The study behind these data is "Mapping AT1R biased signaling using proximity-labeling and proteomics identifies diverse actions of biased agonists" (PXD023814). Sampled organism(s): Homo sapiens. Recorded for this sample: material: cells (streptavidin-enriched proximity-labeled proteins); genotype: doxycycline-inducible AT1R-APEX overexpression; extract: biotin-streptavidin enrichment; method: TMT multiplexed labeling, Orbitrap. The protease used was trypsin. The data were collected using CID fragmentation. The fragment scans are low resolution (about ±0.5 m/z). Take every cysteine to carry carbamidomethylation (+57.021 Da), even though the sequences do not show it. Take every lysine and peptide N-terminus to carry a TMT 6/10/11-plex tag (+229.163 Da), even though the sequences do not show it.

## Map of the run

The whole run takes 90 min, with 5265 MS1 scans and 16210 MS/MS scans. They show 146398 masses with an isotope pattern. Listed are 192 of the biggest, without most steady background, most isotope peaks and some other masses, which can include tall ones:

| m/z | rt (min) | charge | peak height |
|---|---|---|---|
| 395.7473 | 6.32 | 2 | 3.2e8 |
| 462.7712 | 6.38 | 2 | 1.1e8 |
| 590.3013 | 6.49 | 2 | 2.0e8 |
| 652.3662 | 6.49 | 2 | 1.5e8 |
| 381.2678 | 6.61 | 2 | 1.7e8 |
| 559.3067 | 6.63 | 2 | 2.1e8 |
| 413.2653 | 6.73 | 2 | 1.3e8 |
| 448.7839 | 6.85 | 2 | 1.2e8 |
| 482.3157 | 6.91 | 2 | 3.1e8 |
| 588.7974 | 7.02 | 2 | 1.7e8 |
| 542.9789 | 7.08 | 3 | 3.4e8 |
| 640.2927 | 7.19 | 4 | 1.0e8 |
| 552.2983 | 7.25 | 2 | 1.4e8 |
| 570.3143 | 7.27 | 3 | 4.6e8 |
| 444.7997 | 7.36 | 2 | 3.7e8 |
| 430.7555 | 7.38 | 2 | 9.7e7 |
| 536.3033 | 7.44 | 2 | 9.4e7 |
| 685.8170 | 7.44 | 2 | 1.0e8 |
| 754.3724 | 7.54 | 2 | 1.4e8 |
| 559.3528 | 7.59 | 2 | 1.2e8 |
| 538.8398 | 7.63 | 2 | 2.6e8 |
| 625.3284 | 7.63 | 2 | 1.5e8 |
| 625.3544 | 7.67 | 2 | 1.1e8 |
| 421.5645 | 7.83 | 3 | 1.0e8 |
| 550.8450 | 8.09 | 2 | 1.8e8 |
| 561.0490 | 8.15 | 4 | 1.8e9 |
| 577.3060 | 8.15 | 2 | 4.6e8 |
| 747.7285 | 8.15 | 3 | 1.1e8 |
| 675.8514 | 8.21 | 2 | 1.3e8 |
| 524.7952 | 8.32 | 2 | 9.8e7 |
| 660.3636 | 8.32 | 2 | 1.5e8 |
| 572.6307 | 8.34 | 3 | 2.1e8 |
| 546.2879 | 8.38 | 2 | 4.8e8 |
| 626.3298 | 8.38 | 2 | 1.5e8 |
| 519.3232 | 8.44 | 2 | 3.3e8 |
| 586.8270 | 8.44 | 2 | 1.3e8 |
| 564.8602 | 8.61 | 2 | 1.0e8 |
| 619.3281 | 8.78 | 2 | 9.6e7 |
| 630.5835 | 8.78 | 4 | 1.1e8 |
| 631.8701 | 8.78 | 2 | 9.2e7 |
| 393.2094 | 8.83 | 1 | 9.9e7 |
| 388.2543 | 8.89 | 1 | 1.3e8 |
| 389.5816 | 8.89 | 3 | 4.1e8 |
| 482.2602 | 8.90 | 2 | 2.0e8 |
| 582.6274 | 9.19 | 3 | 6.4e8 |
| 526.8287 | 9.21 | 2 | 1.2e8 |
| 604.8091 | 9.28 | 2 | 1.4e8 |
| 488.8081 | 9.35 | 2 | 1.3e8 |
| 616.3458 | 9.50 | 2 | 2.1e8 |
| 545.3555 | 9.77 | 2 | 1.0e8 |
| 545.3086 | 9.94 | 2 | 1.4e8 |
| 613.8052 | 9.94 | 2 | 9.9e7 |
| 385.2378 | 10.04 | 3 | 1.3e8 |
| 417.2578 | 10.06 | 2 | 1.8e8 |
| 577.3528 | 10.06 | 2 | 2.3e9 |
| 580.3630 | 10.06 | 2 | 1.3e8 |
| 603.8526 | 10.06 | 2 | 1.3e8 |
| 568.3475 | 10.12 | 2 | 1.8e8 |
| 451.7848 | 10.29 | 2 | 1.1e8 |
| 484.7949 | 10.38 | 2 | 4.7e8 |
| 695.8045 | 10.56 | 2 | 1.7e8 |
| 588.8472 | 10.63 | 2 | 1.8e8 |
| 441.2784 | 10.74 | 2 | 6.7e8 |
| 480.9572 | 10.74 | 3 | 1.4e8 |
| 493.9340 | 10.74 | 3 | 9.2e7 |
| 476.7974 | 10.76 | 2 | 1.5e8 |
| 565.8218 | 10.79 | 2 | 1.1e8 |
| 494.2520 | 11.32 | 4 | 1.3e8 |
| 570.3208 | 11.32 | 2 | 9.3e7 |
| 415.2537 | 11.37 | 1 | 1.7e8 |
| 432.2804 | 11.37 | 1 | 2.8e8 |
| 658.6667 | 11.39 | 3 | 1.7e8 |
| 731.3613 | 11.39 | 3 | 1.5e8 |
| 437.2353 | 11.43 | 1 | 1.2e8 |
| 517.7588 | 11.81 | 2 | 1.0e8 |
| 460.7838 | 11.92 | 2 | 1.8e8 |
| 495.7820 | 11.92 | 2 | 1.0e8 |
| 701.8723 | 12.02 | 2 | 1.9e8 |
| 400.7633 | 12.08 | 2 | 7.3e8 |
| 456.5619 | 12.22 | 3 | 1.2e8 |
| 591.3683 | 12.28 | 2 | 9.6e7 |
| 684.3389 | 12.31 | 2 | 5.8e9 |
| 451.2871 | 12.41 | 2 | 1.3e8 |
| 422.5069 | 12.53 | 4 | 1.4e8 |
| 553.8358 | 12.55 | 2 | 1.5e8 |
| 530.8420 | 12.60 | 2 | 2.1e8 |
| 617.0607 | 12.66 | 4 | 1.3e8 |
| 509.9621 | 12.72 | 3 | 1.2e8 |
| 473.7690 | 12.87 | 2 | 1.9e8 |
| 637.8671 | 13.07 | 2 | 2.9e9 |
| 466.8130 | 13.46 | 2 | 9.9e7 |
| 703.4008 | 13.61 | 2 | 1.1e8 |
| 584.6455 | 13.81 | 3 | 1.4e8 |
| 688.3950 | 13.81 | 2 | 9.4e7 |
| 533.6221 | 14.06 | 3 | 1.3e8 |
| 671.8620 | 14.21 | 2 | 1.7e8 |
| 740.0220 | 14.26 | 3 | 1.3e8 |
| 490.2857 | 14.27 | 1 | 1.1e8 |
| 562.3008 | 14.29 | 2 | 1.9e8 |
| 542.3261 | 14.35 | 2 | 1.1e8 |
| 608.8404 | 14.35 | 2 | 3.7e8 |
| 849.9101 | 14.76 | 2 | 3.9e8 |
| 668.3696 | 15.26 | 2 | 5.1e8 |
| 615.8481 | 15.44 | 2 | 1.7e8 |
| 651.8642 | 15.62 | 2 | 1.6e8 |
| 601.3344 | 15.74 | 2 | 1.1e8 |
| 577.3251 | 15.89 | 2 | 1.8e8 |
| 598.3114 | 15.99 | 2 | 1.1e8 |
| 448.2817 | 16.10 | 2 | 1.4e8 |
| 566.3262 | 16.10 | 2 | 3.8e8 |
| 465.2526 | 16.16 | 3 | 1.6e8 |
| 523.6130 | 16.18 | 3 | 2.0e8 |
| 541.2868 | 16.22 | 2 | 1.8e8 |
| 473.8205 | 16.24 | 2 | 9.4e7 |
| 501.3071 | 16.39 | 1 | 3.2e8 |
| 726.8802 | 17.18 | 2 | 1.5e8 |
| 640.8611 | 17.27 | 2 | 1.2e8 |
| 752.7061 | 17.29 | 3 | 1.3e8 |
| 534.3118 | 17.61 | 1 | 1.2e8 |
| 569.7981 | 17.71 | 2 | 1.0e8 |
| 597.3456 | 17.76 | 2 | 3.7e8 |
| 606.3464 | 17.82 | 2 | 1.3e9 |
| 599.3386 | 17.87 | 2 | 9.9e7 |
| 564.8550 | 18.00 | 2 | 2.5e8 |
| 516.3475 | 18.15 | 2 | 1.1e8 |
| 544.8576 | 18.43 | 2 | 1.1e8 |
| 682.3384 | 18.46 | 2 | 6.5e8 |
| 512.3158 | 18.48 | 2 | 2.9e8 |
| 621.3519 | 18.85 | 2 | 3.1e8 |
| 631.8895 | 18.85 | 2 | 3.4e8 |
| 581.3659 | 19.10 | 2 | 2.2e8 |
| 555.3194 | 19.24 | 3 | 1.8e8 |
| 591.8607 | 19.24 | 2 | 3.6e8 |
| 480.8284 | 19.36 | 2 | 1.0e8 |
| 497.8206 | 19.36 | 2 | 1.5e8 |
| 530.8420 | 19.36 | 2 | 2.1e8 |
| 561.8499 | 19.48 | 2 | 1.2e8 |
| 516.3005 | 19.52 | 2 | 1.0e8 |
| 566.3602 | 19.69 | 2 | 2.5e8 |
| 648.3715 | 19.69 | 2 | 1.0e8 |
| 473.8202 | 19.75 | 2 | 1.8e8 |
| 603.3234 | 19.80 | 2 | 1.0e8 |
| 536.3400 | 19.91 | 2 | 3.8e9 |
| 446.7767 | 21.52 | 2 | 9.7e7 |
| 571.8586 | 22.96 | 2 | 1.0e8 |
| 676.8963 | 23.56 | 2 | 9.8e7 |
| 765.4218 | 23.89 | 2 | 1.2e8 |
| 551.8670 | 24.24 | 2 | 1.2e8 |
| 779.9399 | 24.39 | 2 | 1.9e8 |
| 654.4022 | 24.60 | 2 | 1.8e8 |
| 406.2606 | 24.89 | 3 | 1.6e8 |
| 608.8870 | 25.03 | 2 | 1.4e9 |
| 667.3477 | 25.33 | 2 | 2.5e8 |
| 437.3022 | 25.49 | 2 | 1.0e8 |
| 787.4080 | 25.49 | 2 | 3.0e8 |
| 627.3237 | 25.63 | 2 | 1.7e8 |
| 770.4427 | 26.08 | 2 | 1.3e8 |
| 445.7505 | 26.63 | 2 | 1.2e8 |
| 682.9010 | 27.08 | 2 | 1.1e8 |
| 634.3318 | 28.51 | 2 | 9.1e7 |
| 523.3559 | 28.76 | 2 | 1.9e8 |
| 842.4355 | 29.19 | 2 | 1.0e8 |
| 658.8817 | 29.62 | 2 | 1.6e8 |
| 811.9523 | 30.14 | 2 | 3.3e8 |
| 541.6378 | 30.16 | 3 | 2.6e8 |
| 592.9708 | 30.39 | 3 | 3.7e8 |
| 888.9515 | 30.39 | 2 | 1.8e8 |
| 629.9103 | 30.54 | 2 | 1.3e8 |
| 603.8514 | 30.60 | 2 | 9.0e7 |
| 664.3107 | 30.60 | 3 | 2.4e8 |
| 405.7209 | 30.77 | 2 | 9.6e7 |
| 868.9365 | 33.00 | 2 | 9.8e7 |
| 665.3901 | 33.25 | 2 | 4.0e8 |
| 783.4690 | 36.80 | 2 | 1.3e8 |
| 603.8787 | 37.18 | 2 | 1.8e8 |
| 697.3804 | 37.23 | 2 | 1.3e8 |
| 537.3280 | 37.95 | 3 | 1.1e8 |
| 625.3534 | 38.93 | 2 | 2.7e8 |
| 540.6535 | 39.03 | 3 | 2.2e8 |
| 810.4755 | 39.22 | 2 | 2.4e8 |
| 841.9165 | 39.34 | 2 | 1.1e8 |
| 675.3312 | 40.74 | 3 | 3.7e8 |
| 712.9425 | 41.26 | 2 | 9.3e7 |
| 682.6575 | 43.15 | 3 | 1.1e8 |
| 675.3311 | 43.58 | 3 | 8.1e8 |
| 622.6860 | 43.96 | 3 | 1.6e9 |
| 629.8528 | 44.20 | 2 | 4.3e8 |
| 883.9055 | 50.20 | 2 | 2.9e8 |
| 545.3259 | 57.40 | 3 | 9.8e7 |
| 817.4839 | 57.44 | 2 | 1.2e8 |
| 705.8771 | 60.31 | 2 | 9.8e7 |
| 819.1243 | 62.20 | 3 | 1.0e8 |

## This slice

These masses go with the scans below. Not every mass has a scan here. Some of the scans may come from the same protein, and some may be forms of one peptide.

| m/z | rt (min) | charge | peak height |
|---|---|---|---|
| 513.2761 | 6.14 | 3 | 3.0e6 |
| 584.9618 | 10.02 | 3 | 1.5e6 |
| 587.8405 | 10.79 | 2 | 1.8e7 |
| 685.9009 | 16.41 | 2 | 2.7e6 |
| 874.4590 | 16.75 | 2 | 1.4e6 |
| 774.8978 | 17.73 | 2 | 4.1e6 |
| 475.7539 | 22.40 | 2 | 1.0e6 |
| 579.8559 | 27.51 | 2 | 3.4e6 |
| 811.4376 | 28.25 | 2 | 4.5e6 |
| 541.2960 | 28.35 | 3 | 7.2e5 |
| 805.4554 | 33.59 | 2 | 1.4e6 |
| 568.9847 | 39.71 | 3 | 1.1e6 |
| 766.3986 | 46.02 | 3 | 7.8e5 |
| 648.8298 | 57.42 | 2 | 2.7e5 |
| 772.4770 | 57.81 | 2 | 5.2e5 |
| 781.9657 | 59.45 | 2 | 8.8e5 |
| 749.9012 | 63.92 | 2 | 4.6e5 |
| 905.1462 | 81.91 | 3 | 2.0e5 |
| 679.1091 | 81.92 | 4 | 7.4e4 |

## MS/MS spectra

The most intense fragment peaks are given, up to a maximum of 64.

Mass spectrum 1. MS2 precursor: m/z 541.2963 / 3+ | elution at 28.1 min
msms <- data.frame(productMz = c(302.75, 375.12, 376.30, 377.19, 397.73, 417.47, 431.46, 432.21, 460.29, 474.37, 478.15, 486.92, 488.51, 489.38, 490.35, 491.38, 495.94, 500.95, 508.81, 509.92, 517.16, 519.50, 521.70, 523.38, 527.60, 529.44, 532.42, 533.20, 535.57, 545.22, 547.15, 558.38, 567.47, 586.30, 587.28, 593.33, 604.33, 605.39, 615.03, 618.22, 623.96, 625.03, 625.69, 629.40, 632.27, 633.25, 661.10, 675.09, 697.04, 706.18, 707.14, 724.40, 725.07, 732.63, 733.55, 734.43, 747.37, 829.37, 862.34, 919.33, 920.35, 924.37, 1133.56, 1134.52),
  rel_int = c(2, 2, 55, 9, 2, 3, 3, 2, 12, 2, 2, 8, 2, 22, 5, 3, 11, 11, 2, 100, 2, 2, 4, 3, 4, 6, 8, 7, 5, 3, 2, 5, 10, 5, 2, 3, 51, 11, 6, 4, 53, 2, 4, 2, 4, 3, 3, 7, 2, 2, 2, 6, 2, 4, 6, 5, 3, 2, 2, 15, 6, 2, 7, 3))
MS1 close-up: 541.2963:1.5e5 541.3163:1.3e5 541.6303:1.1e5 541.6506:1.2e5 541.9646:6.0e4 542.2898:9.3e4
Peptide: DSLSDDGVDLK (confidence 99%)
Protein: Tyrosine-protein kinase Lyn (LYN, P07948)
Fragment matches: 509.92: b8^2, 376.30: y1, 623.96: b10^2, 604.33: y3, 489.38: y2, 919.33: b7, 460.29: b7^2, 605.39: y3 M+1, 500.95: b8-18^2, 495.94: y7^2, 567.47: b9^2, 377.19: y1 M+1, 1133.56: b9, 920.35: b7 M+1, 490.35: y2 M+1, 632.27: b4, 1134.52: b9 M+1, 747.37: b5, 862.34: b6

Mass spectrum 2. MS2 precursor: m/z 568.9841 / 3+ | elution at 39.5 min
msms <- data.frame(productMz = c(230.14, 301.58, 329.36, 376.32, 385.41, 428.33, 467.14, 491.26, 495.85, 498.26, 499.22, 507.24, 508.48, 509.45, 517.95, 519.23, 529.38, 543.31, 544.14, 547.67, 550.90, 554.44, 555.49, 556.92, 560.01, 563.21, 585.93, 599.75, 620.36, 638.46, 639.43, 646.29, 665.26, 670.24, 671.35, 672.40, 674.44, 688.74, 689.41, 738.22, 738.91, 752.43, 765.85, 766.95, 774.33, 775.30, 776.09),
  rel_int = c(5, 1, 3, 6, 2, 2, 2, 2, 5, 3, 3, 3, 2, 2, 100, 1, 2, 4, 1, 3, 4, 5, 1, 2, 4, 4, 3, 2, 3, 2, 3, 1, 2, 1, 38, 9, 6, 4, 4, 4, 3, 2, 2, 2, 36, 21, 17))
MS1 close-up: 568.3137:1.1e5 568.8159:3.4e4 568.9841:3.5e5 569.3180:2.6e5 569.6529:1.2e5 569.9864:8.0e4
Peptide: not identified

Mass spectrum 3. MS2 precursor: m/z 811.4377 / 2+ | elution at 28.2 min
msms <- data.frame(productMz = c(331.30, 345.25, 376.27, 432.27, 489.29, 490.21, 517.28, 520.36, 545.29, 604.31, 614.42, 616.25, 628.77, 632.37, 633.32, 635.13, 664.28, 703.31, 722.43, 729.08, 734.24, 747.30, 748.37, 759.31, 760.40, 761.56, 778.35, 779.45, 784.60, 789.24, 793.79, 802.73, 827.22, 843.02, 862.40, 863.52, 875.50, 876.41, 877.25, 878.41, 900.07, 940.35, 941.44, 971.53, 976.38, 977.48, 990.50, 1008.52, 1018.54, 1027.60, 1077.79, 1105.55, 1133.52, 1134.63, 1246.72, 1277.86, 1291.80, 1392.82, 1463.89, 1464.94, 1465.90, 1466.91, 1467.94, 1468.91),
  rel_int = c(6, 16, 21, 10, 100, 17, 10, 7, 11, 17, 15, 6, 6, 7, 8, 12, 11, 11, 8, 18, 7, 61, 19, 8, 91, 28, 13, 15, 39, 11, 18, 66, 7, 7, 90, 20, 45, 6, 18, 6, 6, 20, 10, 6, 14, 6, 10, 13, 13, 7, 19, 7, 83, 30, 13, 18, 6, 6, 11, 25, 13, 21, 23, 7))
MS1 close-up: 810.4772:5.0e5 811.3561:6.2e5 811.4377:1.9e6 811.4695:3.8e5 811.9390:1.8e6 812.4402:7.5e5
The same neutral mass as scan 1, at another charge and at about the same time. Shared peaks include scan 1's b4, b5, b6, b9, y1 and y2.
Peptide: DSLSDDGVDLK (confidence 99%)
Protein: Tyrosine-protein kinase Lyn (LYN, P07948)
Fragment matches: 489.29: y2, 760.40: y5, 862.40: b6, 1133.52: b9, 802.73: p-18^2, 747.30: b5, 875.50: y6, 1134.63: b9 M+1, 761.56: y5 M+1, 376.27: y1, 863.52: b6 M+1, 748.37: b5 M+1, 1077.79: y8, 1277.86: y10, 490.21: y2 M+1, 604.31: y3 or a4, 345.25: b1, 614.42: b4-18, 1246.72: b10, 1018.54: b8, 703.31: y4, 545.29: b3, 432.27: b2, 517.28: a3, 990.50: y7, 1105.55: a9, 632.37: b4, 876.41: y6 M+1

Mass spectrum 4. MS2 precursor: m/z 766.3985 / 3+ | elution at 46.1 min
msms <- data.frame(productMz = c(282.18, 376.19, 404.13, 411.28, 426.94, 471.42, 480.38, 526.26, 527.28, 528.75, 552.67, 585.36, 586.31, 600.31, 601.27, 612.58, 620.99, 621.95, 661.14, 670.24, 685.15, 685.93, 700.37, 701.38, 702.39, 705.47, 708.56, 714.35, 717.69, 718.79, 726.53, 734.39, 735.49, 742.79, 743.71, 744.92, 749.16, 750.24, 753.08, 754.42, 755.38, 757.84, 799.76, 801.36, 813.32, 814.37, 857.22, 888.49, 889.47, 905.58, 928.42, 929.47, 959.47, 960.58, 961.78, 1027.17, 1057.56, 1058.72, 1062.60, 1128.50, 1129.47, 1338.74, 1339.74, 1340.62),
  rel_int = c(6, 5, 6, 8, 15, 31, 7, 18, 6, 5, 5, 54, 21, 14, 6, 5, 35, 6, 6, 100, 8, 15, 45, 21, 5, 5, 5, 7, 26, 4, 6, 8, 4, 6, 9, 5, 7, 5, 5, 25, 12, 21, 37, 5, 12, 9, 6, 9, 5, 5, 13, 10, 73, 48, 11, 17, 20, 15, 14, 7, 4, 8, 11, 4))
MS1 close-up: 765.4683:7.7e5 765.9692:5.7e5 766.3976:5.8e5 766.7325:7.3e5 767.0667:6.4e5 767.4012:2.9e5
Peptide: SSPVNSSAPLAEDIDPELAR (confidence 99%)
Protein: Hepatocyte growth factor-regulated tyrosine kinase substrate (HGS, O14964)
Fragment matches: 670.24: y12^2, 959.47: b8, 585.36: y5 or b10^2, 960.58: b8 M+1, 700.37: y6, 799.76: b14^2, 620.99: b11^2, 701.38: y6 M+1, 1057.56: y9, 1058.72: y9 M+1, 600.31: b4, 928.42: y8, 813.32: y7, 888.49: b7, 1338.74: y12, 714.35: b5, 749.16: y14^2, 1128.50: y10, 601.27: b4 M+1, 742.79: b13^2, 404.13: b2, 376.19: a2, 905.58: b16^2, 801.36: b6, 705.47: y13^2, 889.47: b7 M+1, 1129.47: y10 M+1

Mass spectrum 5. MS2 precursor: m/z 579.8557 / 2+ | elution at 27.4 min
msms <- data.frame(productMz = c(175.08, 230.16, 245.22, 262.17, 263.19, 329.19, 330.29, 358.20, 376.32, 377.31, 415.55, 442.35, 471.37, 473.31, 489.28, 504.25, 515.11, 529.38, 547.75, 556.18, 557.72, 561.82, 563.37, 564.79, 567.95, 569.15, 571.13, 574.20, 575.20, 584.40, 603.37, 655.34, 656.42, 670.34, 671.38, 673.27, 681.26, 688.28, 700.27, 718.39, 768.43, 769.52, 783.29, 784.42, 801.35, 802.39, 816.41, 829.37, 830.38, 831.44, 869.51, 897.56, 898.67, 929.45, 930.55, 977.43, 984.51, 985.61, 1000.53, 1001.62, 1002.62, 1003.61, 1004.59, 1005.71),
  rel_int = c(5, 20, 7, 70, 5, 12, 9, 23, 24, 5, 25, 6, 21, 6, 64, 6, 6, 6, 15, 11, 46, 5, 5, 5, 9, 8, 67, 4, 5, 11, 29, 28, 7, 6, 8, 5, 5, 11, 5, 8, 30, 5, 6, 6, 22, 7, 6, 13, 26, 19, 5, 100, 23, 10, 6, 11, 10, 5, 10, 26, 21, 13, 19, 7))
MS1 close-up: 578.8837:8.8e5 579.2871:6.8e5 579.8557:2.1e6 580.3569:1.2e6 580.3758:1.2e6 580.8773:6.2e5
Peptide: QLLALESR (confidence 90%)
Protein: Serine/threonine-protein kinase TAO2 (TAOK2, Q9UL54)
Fragment matches: 897.56: b6, 262.17: y2, 571.13: p-18^2, 768.43: b5, 655.34: b4, 358.20: b1, 898.67: b6 M+1, 801.35: y7, 471.37: b2, 584.40: b3, 688.28: y6, 984.51: b7, 671.38: y6-17, 802.39: y7 M+1, 656.42: b4 M+1, 670.34: y6-18, 504.25: y4, 769.52: b5 M+1, 869.51: a6, 985.61: b7 M+1, 575.20: y5, 175.08: y1

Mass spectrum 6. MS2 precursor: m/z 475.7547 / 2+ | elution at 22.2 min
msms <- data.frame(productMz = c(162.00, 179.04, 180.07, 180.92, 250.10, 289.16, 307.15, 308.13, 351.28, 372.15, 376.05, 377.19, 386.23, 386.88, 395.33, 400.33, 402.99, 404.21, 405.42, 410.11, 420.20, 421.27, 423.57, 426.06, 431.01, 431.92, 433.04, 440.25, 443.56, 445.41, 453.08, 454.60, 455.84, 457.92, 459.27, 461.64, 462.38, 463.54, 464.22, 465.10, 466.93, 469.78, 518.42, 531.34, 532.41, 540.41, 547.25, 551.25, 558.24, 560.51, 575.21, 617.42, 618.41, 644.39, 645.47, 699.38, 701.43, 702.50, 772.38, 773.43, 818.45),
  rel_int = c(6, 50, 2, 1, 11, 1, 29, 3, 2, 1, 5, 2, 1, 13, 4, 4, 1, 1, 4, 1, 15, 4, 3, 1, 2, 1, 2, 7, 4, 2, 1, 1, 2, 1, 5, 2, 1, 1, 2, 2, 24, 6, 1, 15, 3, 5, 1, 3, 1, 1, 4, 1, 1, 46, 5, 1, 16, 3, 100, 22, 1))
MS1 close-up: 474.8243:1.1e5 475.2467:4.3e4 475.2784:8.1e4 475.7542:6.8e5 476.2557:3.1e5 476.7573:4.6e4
Peptide: AVMIGAC (confidence 99%)
Protein: Phospholipid scramblase 1 (PLSCR1, O15162) (or a close relative)
Fragment matches: 772.38: b6, 179.04: y1, 644.39: b4, 307.15: y3, 466.93: p-18^2, 773.43: b6 M+1, 701.43: b5, 420.20: y4, 531.34: b3, 250.10: y2, 162.00: y1-17, 645.47: b4 M+1, 421.27: y4 M+1, 400.33: b2, 551.25: y5, 702.50: b5 M+1, 532.41: b3 M+1

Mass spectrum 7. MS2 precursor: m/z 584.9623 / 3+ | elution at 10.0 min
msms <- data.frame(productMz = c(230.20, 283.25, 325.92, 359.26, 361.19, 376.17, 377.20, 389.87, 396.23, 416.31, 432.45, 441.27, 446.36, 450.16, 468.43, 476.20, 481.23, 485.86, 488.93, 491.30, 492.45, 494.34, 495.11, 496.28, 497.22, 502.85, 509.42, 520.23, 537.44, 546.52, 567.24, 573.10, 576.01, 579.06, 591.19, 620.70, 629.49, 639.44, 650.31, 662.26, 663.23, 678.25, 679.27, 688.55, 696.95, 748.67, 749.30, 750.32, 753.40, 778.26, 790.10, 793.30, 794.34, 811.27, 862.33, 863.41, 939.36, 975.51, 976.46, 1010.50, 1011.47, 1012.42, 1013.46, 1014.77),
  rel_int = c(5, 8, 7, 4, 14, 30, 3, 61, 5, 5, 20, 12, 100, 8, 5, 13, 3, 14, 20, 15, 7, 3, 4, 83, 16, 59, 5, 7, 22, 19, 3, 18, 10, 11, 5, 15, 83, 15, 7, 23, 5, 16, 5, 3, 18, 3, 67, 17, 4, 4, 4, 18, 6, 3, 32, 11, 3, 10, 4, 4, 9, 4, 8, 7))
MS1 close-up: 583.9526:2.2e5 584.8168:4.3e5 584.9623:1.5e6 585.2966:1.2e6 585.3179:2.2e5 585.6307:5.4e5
Peptide: EHPGQLLSADDGER (confidence 99%)
Protein: Protein naked cuticle homolog 2 (NKD2, Q969F2)
Fragment matches: 446.36: b6^2, 629.49: y12^2, 496.28: b2, 749.30: y7, 389.87: b5^2, 502.85: b7^2, 862.33: y8, 662.26: y6, 537.44: b8-18^2, 546.52: b8^2, 696.95: b11^2, 750.32: y7 M+1, 497.22: b2 M+1, 639.44: b10^2, 361.19: y3, 476.20: y4, 863.41: y8 M+1, 579.06: p-18^3, 975.51: y9, 650.31: b4, 591.19: y5, 663.23: y6 M+1, 976.46: y9 M+1, 790.10: b13^2, 778.26: b5, 359.26: b1

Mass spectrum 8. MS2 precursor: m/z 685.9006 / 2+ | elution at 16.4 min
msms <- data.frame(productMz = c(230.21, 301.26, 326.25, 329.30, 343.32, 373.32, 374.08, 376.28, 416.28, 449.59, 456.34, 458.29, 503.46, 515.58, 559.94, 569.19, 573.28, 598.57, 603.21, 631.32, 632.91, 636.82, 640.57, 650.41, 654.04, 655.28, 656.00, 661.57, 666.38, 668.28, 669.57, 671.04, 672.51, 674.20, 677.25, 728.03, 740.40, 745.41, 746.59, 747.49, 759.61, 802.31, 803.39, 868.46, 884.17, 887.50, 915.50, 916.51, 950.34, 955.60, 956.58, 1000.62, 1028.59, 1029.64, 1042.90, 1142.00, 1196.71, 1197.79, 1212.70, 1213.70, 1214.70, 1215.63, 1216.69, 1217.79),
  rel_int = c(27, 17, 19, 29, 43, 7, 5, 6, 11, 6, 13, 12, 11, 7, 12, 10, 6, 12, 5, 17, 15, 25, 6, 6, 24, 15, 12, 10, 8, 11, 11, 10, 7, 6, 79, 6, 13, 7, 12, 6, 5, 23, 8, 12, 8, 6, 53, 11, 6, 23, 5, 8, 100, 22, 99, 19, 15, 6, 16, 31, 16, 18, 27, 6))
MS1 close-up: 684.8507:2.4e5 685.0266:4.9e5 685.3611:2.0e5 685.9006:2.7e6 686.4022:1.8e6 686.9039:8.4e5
Peptide: VSSQGNLIPAR (confidence 99%)
Protein: Disintegrin and metalloproteinase domain-containing protein 9 (ADAM9, Q13443)
Fragment matches: 1028.59: b8, 1042.90: y10, 677.25: p-18^2, 915.50: b7, 343.32: y3, 329.30: b1, 955.60: y9, 802.31: b6, 1029.64: b8 M+1, 326.25: y3-17, 631.32: b4, 301.26: a1, 1196.71: b10, 740.40: y7, 456.34: y4, 868.46: y8, 916.51: b7 M+1, 416.28: b2, 503.46: b3, 569.19: y5, 666.38: y6-17, 1000.62: a8, 803.39: b6 M+1, 887.50: a7, 1197.79: b10 M+1, 956.58: y9 M+1, 603.21: a4

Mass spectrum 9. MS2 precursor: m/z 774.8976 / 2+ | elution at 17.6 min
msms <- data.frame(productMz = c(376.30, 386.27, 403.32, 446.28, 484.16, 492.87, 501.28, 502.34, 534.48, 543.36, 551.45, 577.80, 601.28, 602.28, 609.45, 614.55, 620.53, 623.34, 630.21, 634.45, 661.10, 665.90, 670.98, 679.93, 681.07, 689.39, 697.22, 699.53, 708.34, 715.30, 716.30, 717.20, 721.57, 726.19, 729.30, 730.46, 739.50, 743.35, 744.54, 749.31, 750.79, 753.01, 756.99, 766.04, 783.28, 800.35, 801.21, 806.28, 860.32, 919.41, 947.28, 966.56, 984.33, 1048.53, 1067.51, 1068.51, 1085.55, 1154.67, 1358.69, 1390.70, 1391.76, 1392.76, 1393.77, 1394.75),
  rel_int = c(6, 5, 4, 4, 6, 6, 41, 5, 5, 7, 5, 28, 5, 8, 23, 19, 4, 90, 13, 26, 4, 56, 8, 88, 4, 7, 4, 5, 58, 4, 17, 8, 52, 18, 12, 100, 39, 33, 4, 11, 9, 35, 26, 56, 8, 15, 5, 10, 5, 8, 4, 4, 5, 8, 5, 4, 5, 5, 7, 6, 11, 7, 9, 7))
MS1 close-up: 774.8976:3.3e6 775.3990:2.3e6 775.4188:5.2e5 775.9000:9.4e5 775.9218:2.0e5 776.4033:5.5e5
Peptide: RDELGPSTCLTA (confidence 99%)
Protein: Cysteine-rich and transmembrane domain-containing protein 1 (CYSTM1, Q9H1C7)
Fragment matches: 730.46: b11^2, 623.34: b9^2, 679.93: b10^2, 766.04: p-18^2, 501.28: b2, 743.35: b4, 726.19: b4-17, 800.35: b5, 630.21: b3, 749.31: y7, 806.28: y8, 1048.53: y10, 783.28: b5-17, 602.28: a3, 919.41: y9, 1358.69: b10, 484.16: b2-17, 502.34: b2 M+1, 1085.55: b8, 1067.51: b8-18, 801.21: b5 M+1, 386.27: b1, 984.33: b7, 966.56: b7-18, 744.54: b4 M+1, 715.30: a4

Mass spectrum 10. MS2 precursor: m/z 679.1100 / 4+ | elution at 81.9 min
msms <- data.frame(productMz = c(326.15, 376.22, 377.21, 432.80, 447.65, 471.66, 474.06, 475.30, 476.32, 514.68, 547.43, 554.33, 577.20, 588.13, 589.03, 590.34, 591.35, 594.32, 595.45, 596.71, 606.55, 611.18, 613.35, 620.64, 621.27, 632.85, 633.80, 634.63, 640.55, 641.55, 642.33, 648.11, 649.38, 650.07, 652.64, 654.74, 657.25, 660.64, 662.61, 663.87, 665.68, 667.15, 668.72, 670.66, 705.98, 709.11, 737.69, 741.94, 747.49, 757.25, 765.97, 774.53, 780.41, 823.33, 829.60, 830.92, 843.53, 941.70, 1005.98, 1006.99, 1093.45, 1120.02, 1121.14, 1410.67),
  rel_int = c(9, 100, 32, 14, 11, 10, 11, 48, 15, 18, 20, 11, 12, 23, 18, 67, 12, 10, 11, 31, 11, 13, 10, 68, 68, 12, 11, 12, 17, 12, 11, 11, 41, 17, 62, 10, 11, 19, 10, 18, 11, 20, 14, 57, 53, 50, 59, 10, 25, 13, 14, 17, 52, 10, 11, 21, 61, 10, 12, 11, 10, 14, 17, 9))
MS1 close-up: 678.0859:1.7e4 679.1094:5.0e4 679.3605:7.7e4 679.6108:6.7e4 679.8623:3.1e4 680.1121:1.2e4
Peptide: EAFTDADNFGIQFPLDLDVK (confidence 99%)
Protein: Phospholipid scramblase 1 (PLSCR1, O15162)
Fragment matches: 376.22: y1, 590.34: y3, 652.64: y9^2, 843.53: b13^2, 737.69: y11^2, 705.98: b11^2, 709.11: y10^2, 475.30: y2, 649.38: b10^2, 377.21: y1 M+1, 476.32: y2 M+1, 1120.02: b18^2, 577.20: b3, 591.35: y3 M+1, 1005.98: b16^2, 1093.45: b8, 1410.67: b11

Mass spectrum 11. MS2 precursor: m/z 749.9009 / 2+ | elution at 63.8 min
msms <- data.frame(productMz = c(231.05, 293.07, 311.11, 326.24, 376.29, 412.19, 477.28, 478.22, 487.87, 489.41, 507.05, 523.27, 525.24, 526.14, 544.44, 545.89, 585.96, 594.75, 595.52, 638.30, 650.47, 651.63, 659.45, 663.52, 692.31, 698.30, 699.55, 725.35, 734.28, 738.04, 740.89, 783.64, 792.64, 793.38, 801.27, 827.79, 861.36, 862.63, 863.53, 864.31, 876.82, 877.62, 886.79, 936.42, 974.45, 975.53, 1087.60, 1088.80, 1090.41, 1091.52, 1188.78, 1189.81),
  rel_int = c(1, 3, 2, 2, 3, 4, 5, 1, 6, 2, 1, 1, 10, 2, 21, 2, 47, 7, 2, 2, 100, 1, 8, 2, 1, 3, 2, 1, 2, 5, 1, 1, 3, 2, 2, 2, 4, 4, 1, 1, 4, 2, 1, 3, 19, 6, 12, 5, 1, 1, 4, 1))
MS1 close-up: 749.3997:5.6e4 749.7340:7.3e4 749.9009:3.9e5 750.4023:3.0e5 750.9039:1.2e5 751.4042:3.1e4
Peptide: EEPIYIITEY (confidence 99%)
Protein: Tyrosine-protein kinase Lyn (LYN, P07948)
Fragment matches: 974.45: b6, 1087.60: b7, 525.24: y4, 975.53: b6 M+1, 412.19: y3, 861.36: b5, 1188.78: b8, 293.07: y2-18, 698.30: b4, 526.14: y4 M+1, 801.27: y6, 311.11: y2, 1189.81: b8 M+1

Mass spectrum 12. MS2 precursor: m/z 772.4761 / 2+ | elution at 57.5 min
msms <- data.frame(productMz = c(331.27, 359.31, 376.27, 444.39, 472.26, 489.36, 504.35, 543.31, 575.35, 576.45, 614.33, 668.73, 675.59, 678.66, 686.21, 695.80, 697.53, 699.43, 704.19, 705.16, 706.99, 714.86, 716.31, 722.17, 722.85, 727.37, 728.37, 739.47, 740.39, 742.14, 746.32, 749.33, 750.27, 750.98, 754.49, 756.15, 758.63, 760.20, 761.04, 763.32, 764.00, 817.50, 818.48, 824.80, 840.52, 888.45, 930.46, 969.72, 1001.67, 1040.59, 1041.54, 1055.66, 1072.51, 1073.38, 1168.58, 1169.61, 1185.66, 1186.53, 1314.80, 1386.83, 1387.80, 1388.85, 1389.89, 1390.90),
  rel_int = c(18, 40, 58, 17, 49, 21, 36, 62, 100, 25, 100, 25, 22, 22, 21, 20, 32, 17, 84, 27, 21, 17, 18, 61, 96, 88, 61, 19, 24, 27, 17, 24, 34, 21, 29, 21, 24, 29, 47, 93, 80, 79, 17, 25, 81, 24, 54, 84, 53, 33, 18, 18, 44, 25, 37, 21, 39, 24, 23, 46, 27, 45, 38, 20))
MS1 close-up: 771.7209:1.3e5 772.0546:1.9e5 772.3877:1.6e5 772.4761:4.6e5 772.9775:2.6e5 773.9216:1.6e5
Peptide: ELAALLEAQK (confidence 99%)
Protein: Serine/threonine-protein kinase TAO2 (TAOK2, Q9UL54)
Fragment matches: 575.35: y3, 614.33: b4, 763.32: p-18^2, 727.37: b5, 704.19: y4, 969.72: b7, 840.52: b6, 817.50: y5, 543.31: b3, 376.27: y1, 930.46: y6, 1001.67: y7, 472.26: b2, 1072.51: y8, 359.31: b1, 1185.66: y9, 1168.58: b9, 504.35: y2, 1040.59: b8, 705.16: y4 M+1, 1073.38: y8 M+1, 576.45: y3 M+1, 1186.53: y9 M+1, 1169.61: b9 M+1, 331.27: a1, 1041.54: b8 M+1, 1055.66: y8-17, 444.39: a2, 818.48: y5 M+1, 699.43: a5

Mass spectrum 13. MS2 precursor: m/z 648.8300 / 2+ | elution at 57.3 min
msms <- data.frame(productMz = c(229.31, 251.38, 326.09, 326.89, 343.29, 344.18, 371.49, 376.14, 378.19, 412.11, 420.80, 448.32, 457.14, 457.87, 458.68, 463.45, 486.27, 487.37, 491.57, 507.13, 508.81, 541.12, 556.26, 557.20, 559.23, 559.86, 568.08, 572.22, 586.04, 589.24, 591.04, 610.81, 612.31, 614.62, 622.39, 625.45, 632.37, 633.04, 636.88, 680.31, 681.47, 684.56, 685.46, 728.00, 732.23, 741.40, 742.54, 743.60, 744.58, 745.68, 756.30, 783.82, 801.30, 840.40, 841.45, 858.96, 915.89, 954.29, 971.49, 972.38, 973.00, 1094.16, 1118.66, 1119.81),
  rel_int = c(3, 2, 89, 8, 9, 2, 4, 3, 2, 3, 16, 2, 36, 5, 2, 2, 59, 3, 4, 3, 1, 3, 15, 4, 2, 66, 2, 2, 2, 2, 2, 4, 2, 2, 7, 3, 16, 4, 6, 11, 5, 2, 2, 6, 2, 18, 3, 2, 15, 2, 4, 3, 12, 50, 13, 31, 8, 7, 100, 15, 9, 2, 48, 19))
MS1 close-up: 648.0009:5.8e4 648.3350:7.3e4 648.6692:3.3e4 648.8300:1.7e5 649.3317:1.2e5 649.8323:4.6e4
Peptide: LPTAEVMFC (confidence 99%)
Protein: PDZ domain-containing protein GIPC1 (GIPC1, O14908)
Fragment matches: 971.49: b7, 326.09: y2, 840.40: b6, 1118.66: b8, 457.14: y3, 1119.81: b8 M+1, 741.40: b5, 972.38: b7 M+1, 556.26: y4, 841.45: b6 M+1, 343.29: b1, 954.29: y8, 756.30: y6, 557.20: y4 M+1, 742.54: b5 M+1, 612.31: b4

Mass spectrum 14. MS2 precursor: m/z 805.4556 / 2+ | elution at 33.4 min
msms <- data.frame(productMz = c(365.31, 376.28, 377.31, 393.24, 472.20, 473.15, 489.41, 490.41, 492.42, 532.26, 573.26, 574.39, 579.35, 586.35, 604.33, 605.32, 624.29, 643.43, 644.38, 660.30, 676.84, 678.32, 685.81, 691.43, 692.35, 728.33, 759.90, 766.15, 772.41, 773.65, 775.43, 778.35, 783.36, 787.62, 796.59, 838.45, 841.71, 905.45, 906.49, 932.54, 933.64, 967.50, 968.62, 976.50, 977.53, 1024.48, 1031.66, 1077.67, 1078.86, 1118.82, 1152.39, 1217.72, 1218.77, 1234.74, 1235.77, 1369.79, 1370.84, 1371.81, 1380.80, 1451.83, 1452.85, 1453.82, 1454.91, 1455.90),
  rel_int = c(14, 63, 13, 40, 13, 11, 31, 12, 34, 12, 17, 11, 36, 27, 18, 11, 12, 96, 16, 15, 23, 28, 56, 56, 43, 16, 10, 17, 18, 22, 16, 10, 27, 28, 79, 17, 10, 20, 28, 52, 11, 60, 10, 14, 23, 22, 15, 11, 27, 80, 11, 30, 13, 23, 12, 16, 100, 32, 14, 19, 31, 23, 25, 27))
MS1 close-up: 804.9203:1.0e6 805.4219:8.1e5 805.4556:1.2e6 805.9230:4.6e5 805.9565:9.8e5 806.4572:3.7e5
Peptide: YVSVCEGPLK (confidence 99%)
Protein: RAB7A-interacting MON1-CCZ1 complex subunit 1 (RIMOC1, A6NDU8)
Fragment matches: 643.43: y4, 1118.82: y8, 796.59: p-18^2, 376.28: y1, 967.50: b6, 932.54: y6, 393.24: b1, 579.35: b3, 492.42: b2, 489.41: y2, 1217.72: y9, 678.32: b4, 586.35: y3, 1234.74: b9, 1024.48: b7, 772.41: y5, 838.45: b5, 644.38: y4 M+1, 1031.66: y7, 365.31: a1, 1218.77: y9 M+1, 377.31: y1 M+1, 490.41: y2 M+1, 1235.77: b9 M+1, 933.64: y6 M+1, 968.62: b6 M+1

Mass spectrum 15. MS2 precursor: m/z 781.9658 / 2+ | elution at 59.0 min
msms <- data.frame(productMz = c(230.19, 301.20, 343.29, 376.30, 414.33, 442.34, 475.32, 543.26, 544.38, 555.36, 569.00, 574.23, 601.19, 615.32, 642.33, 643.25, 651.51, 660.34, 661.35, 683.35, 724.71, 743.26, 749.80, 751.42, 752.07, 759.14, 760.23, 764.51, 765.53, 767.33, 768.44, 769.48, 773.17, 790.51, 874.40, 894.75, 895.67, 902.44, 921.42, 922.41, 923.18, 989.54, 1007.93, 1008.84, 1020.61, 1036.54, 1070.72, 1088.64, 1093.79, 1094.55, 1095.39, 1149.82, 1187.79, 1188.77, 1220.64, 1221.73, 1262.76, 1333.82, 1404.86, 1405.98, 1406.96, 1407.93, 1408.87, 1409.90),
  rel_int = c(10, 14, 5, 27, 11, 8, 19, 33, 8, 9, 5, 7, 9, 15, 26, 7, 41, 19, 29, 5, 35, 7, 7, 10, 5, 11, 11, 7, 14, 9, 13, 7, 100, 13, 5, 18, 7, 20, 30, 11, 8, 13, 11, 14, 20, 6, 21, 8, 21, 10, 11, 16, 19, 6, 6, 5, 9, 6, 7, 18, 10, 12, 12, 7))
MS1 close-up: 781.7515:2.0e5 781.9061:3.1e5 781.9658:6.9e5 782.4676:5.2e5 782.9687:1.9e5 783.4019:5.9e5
Peptide: ALEVMESVVK (confidence 99%)
Protein: Hepatocyte growth factor-regulated tyrosine kinase substrate (HGS, O14964)
Fragment matches: 773.17: p-18^2, 543.26: b3, 921.42: y6, 661.35: y4, 376.30: y1, 642.33: b4, 1020.61: y7, 902.44: b6, 475.32: y2, 301.20: b1, 790.51: y5, 989.54: b7, 414.33: b2, 922.41: y6 M+1, 1262.76: y9, 1088.64: b8, 544.38: b3 M+1, 643.25: b4 M+1, 874.40: a6

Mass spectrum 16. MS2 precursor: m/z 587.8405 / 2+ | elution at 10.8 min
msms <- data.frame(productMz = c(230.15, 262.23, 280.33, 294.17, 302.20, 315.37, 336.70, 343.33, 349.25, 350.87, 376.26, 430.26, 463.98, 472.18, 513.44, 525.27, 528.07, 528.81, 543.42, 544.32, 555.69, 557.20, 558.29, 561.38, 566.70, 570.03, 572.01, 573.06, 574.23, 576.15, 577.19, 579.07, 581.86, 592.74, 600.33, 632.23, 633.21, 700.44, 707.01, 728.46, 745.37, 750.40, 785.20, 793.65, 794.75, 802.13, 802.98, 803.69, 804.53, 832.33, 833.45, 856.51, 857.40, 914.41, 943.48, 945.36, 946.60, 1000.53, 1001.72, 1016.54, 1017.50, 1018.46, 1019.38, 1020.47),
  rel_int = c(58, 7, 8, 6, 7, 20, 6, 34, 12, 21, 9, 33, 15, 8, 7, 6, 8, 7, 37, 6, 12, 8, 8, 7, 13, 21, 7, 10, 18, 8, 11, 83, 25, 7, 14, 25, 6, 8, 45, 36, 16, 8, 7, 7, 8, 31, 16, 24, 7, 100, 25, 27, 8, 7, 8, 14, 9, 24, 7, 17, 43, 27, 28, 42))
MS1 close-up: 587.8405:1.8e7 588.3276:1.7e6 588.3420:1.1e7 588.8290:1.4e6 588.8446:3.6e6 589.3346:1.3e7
Peptide: ISLGQQSGR (confidence 99%)
Protein: Multiple PDZ domain protein (MPDZ, O75970)
Fragment matches: 832.33: y8, 579.07: p-18^2, 543.42: b3, 728.46: b5, 343.33: b1, 430.26: b2, 856.51: b6, 632.23: y6, 833.45: y8 M+1, 1000.53: b8, 315.37: a1, 745.37: y7, 600.33: b4, 700.44: a5, 557.20: y5-18, 857.40: b6 M+1, 943.48: b7, 1001.72: b8 M+1, 302.20: y3-17, 633.21: y6 M+1, 525.27: b3-18, 544.32: b3 M+1

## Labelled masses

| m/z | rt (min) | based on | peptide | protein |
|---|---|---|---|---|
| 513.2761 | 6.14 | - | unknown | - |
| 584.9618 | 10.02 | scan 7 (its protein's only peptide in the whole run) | EHPGQLLSADDGER | NKD2 (rests on one peptide) |
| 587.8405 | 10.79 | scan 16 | ISLGQQSGR | MPDZ |
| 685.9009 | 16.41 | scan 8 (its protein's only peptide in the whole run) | VSSQGNLIPAR | ADAM9 (rests on one peptide) |
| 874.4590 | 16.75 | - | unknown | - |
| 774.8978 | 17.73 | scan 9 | RDELGPSTCLTA | CYSTM1 |
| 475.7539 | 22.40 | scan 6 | AVMIGAC | PLSCR1 (or a close relative) |
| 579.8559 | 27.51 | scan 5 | QLLALESR | TAOK2 |
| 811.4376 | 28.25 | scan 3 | DSLSDDGVDLK | LYN |
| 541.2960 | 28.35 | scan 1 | DSLSDDGVDLK | LYN |
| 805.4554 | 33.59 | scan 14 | YVSVCEGPLK | RIMOC1 |
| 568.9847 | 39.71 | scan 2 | unknown | - |
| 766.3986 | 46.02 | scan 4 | SSPVNSSAPLAEDIDPELAR | HGS |
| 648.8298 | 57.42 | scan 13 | LPTAEVMFC | GIPC1 |
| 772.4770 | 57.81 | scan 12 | ELAALLEAQK | TAOK2 |
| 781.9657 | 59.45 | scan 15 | ALEVMESVVK | HGS |
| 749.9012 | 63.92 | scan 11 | EEPIYIITEY | LYN |
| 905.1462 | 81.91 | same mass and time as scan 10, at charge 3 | EAFTDADNFGIQFPLDLDVK | PLSCR1 |
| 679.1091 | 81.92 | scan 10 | EAFTDADNFGIQFPLDLDVK | PLSCR1 |

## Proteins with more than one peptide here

- Scans 1, 3 and 11: 2 peptides of Tyrosine-protein kinase Lyn (LYN, P07948). These scans cover residues 10-20 and 312-321 of its 512 residues.
- Scans 4 and 15: 2 peptides of Hepatocyte growth factor-regulated tyrosine kinase substrate (HGS, O14964). These scans cover residues 64-73 and 309-328 of its 777 residues.
- Scans 5 and 12: 2 peptides of Serine/threonine-protein kinase TAO2 (TAOK2, Q9UL54). These scans cover residues 505-512 and 575-584 of its 1235 residues.
- Scans 6 and 10: 2 peptides of Phospholipid scramblase 1 (PLSCR1, O15162). These scans cover residues 269-288 and 291-297 of its 318 residues. 1 of the peptides could also come from a close relative.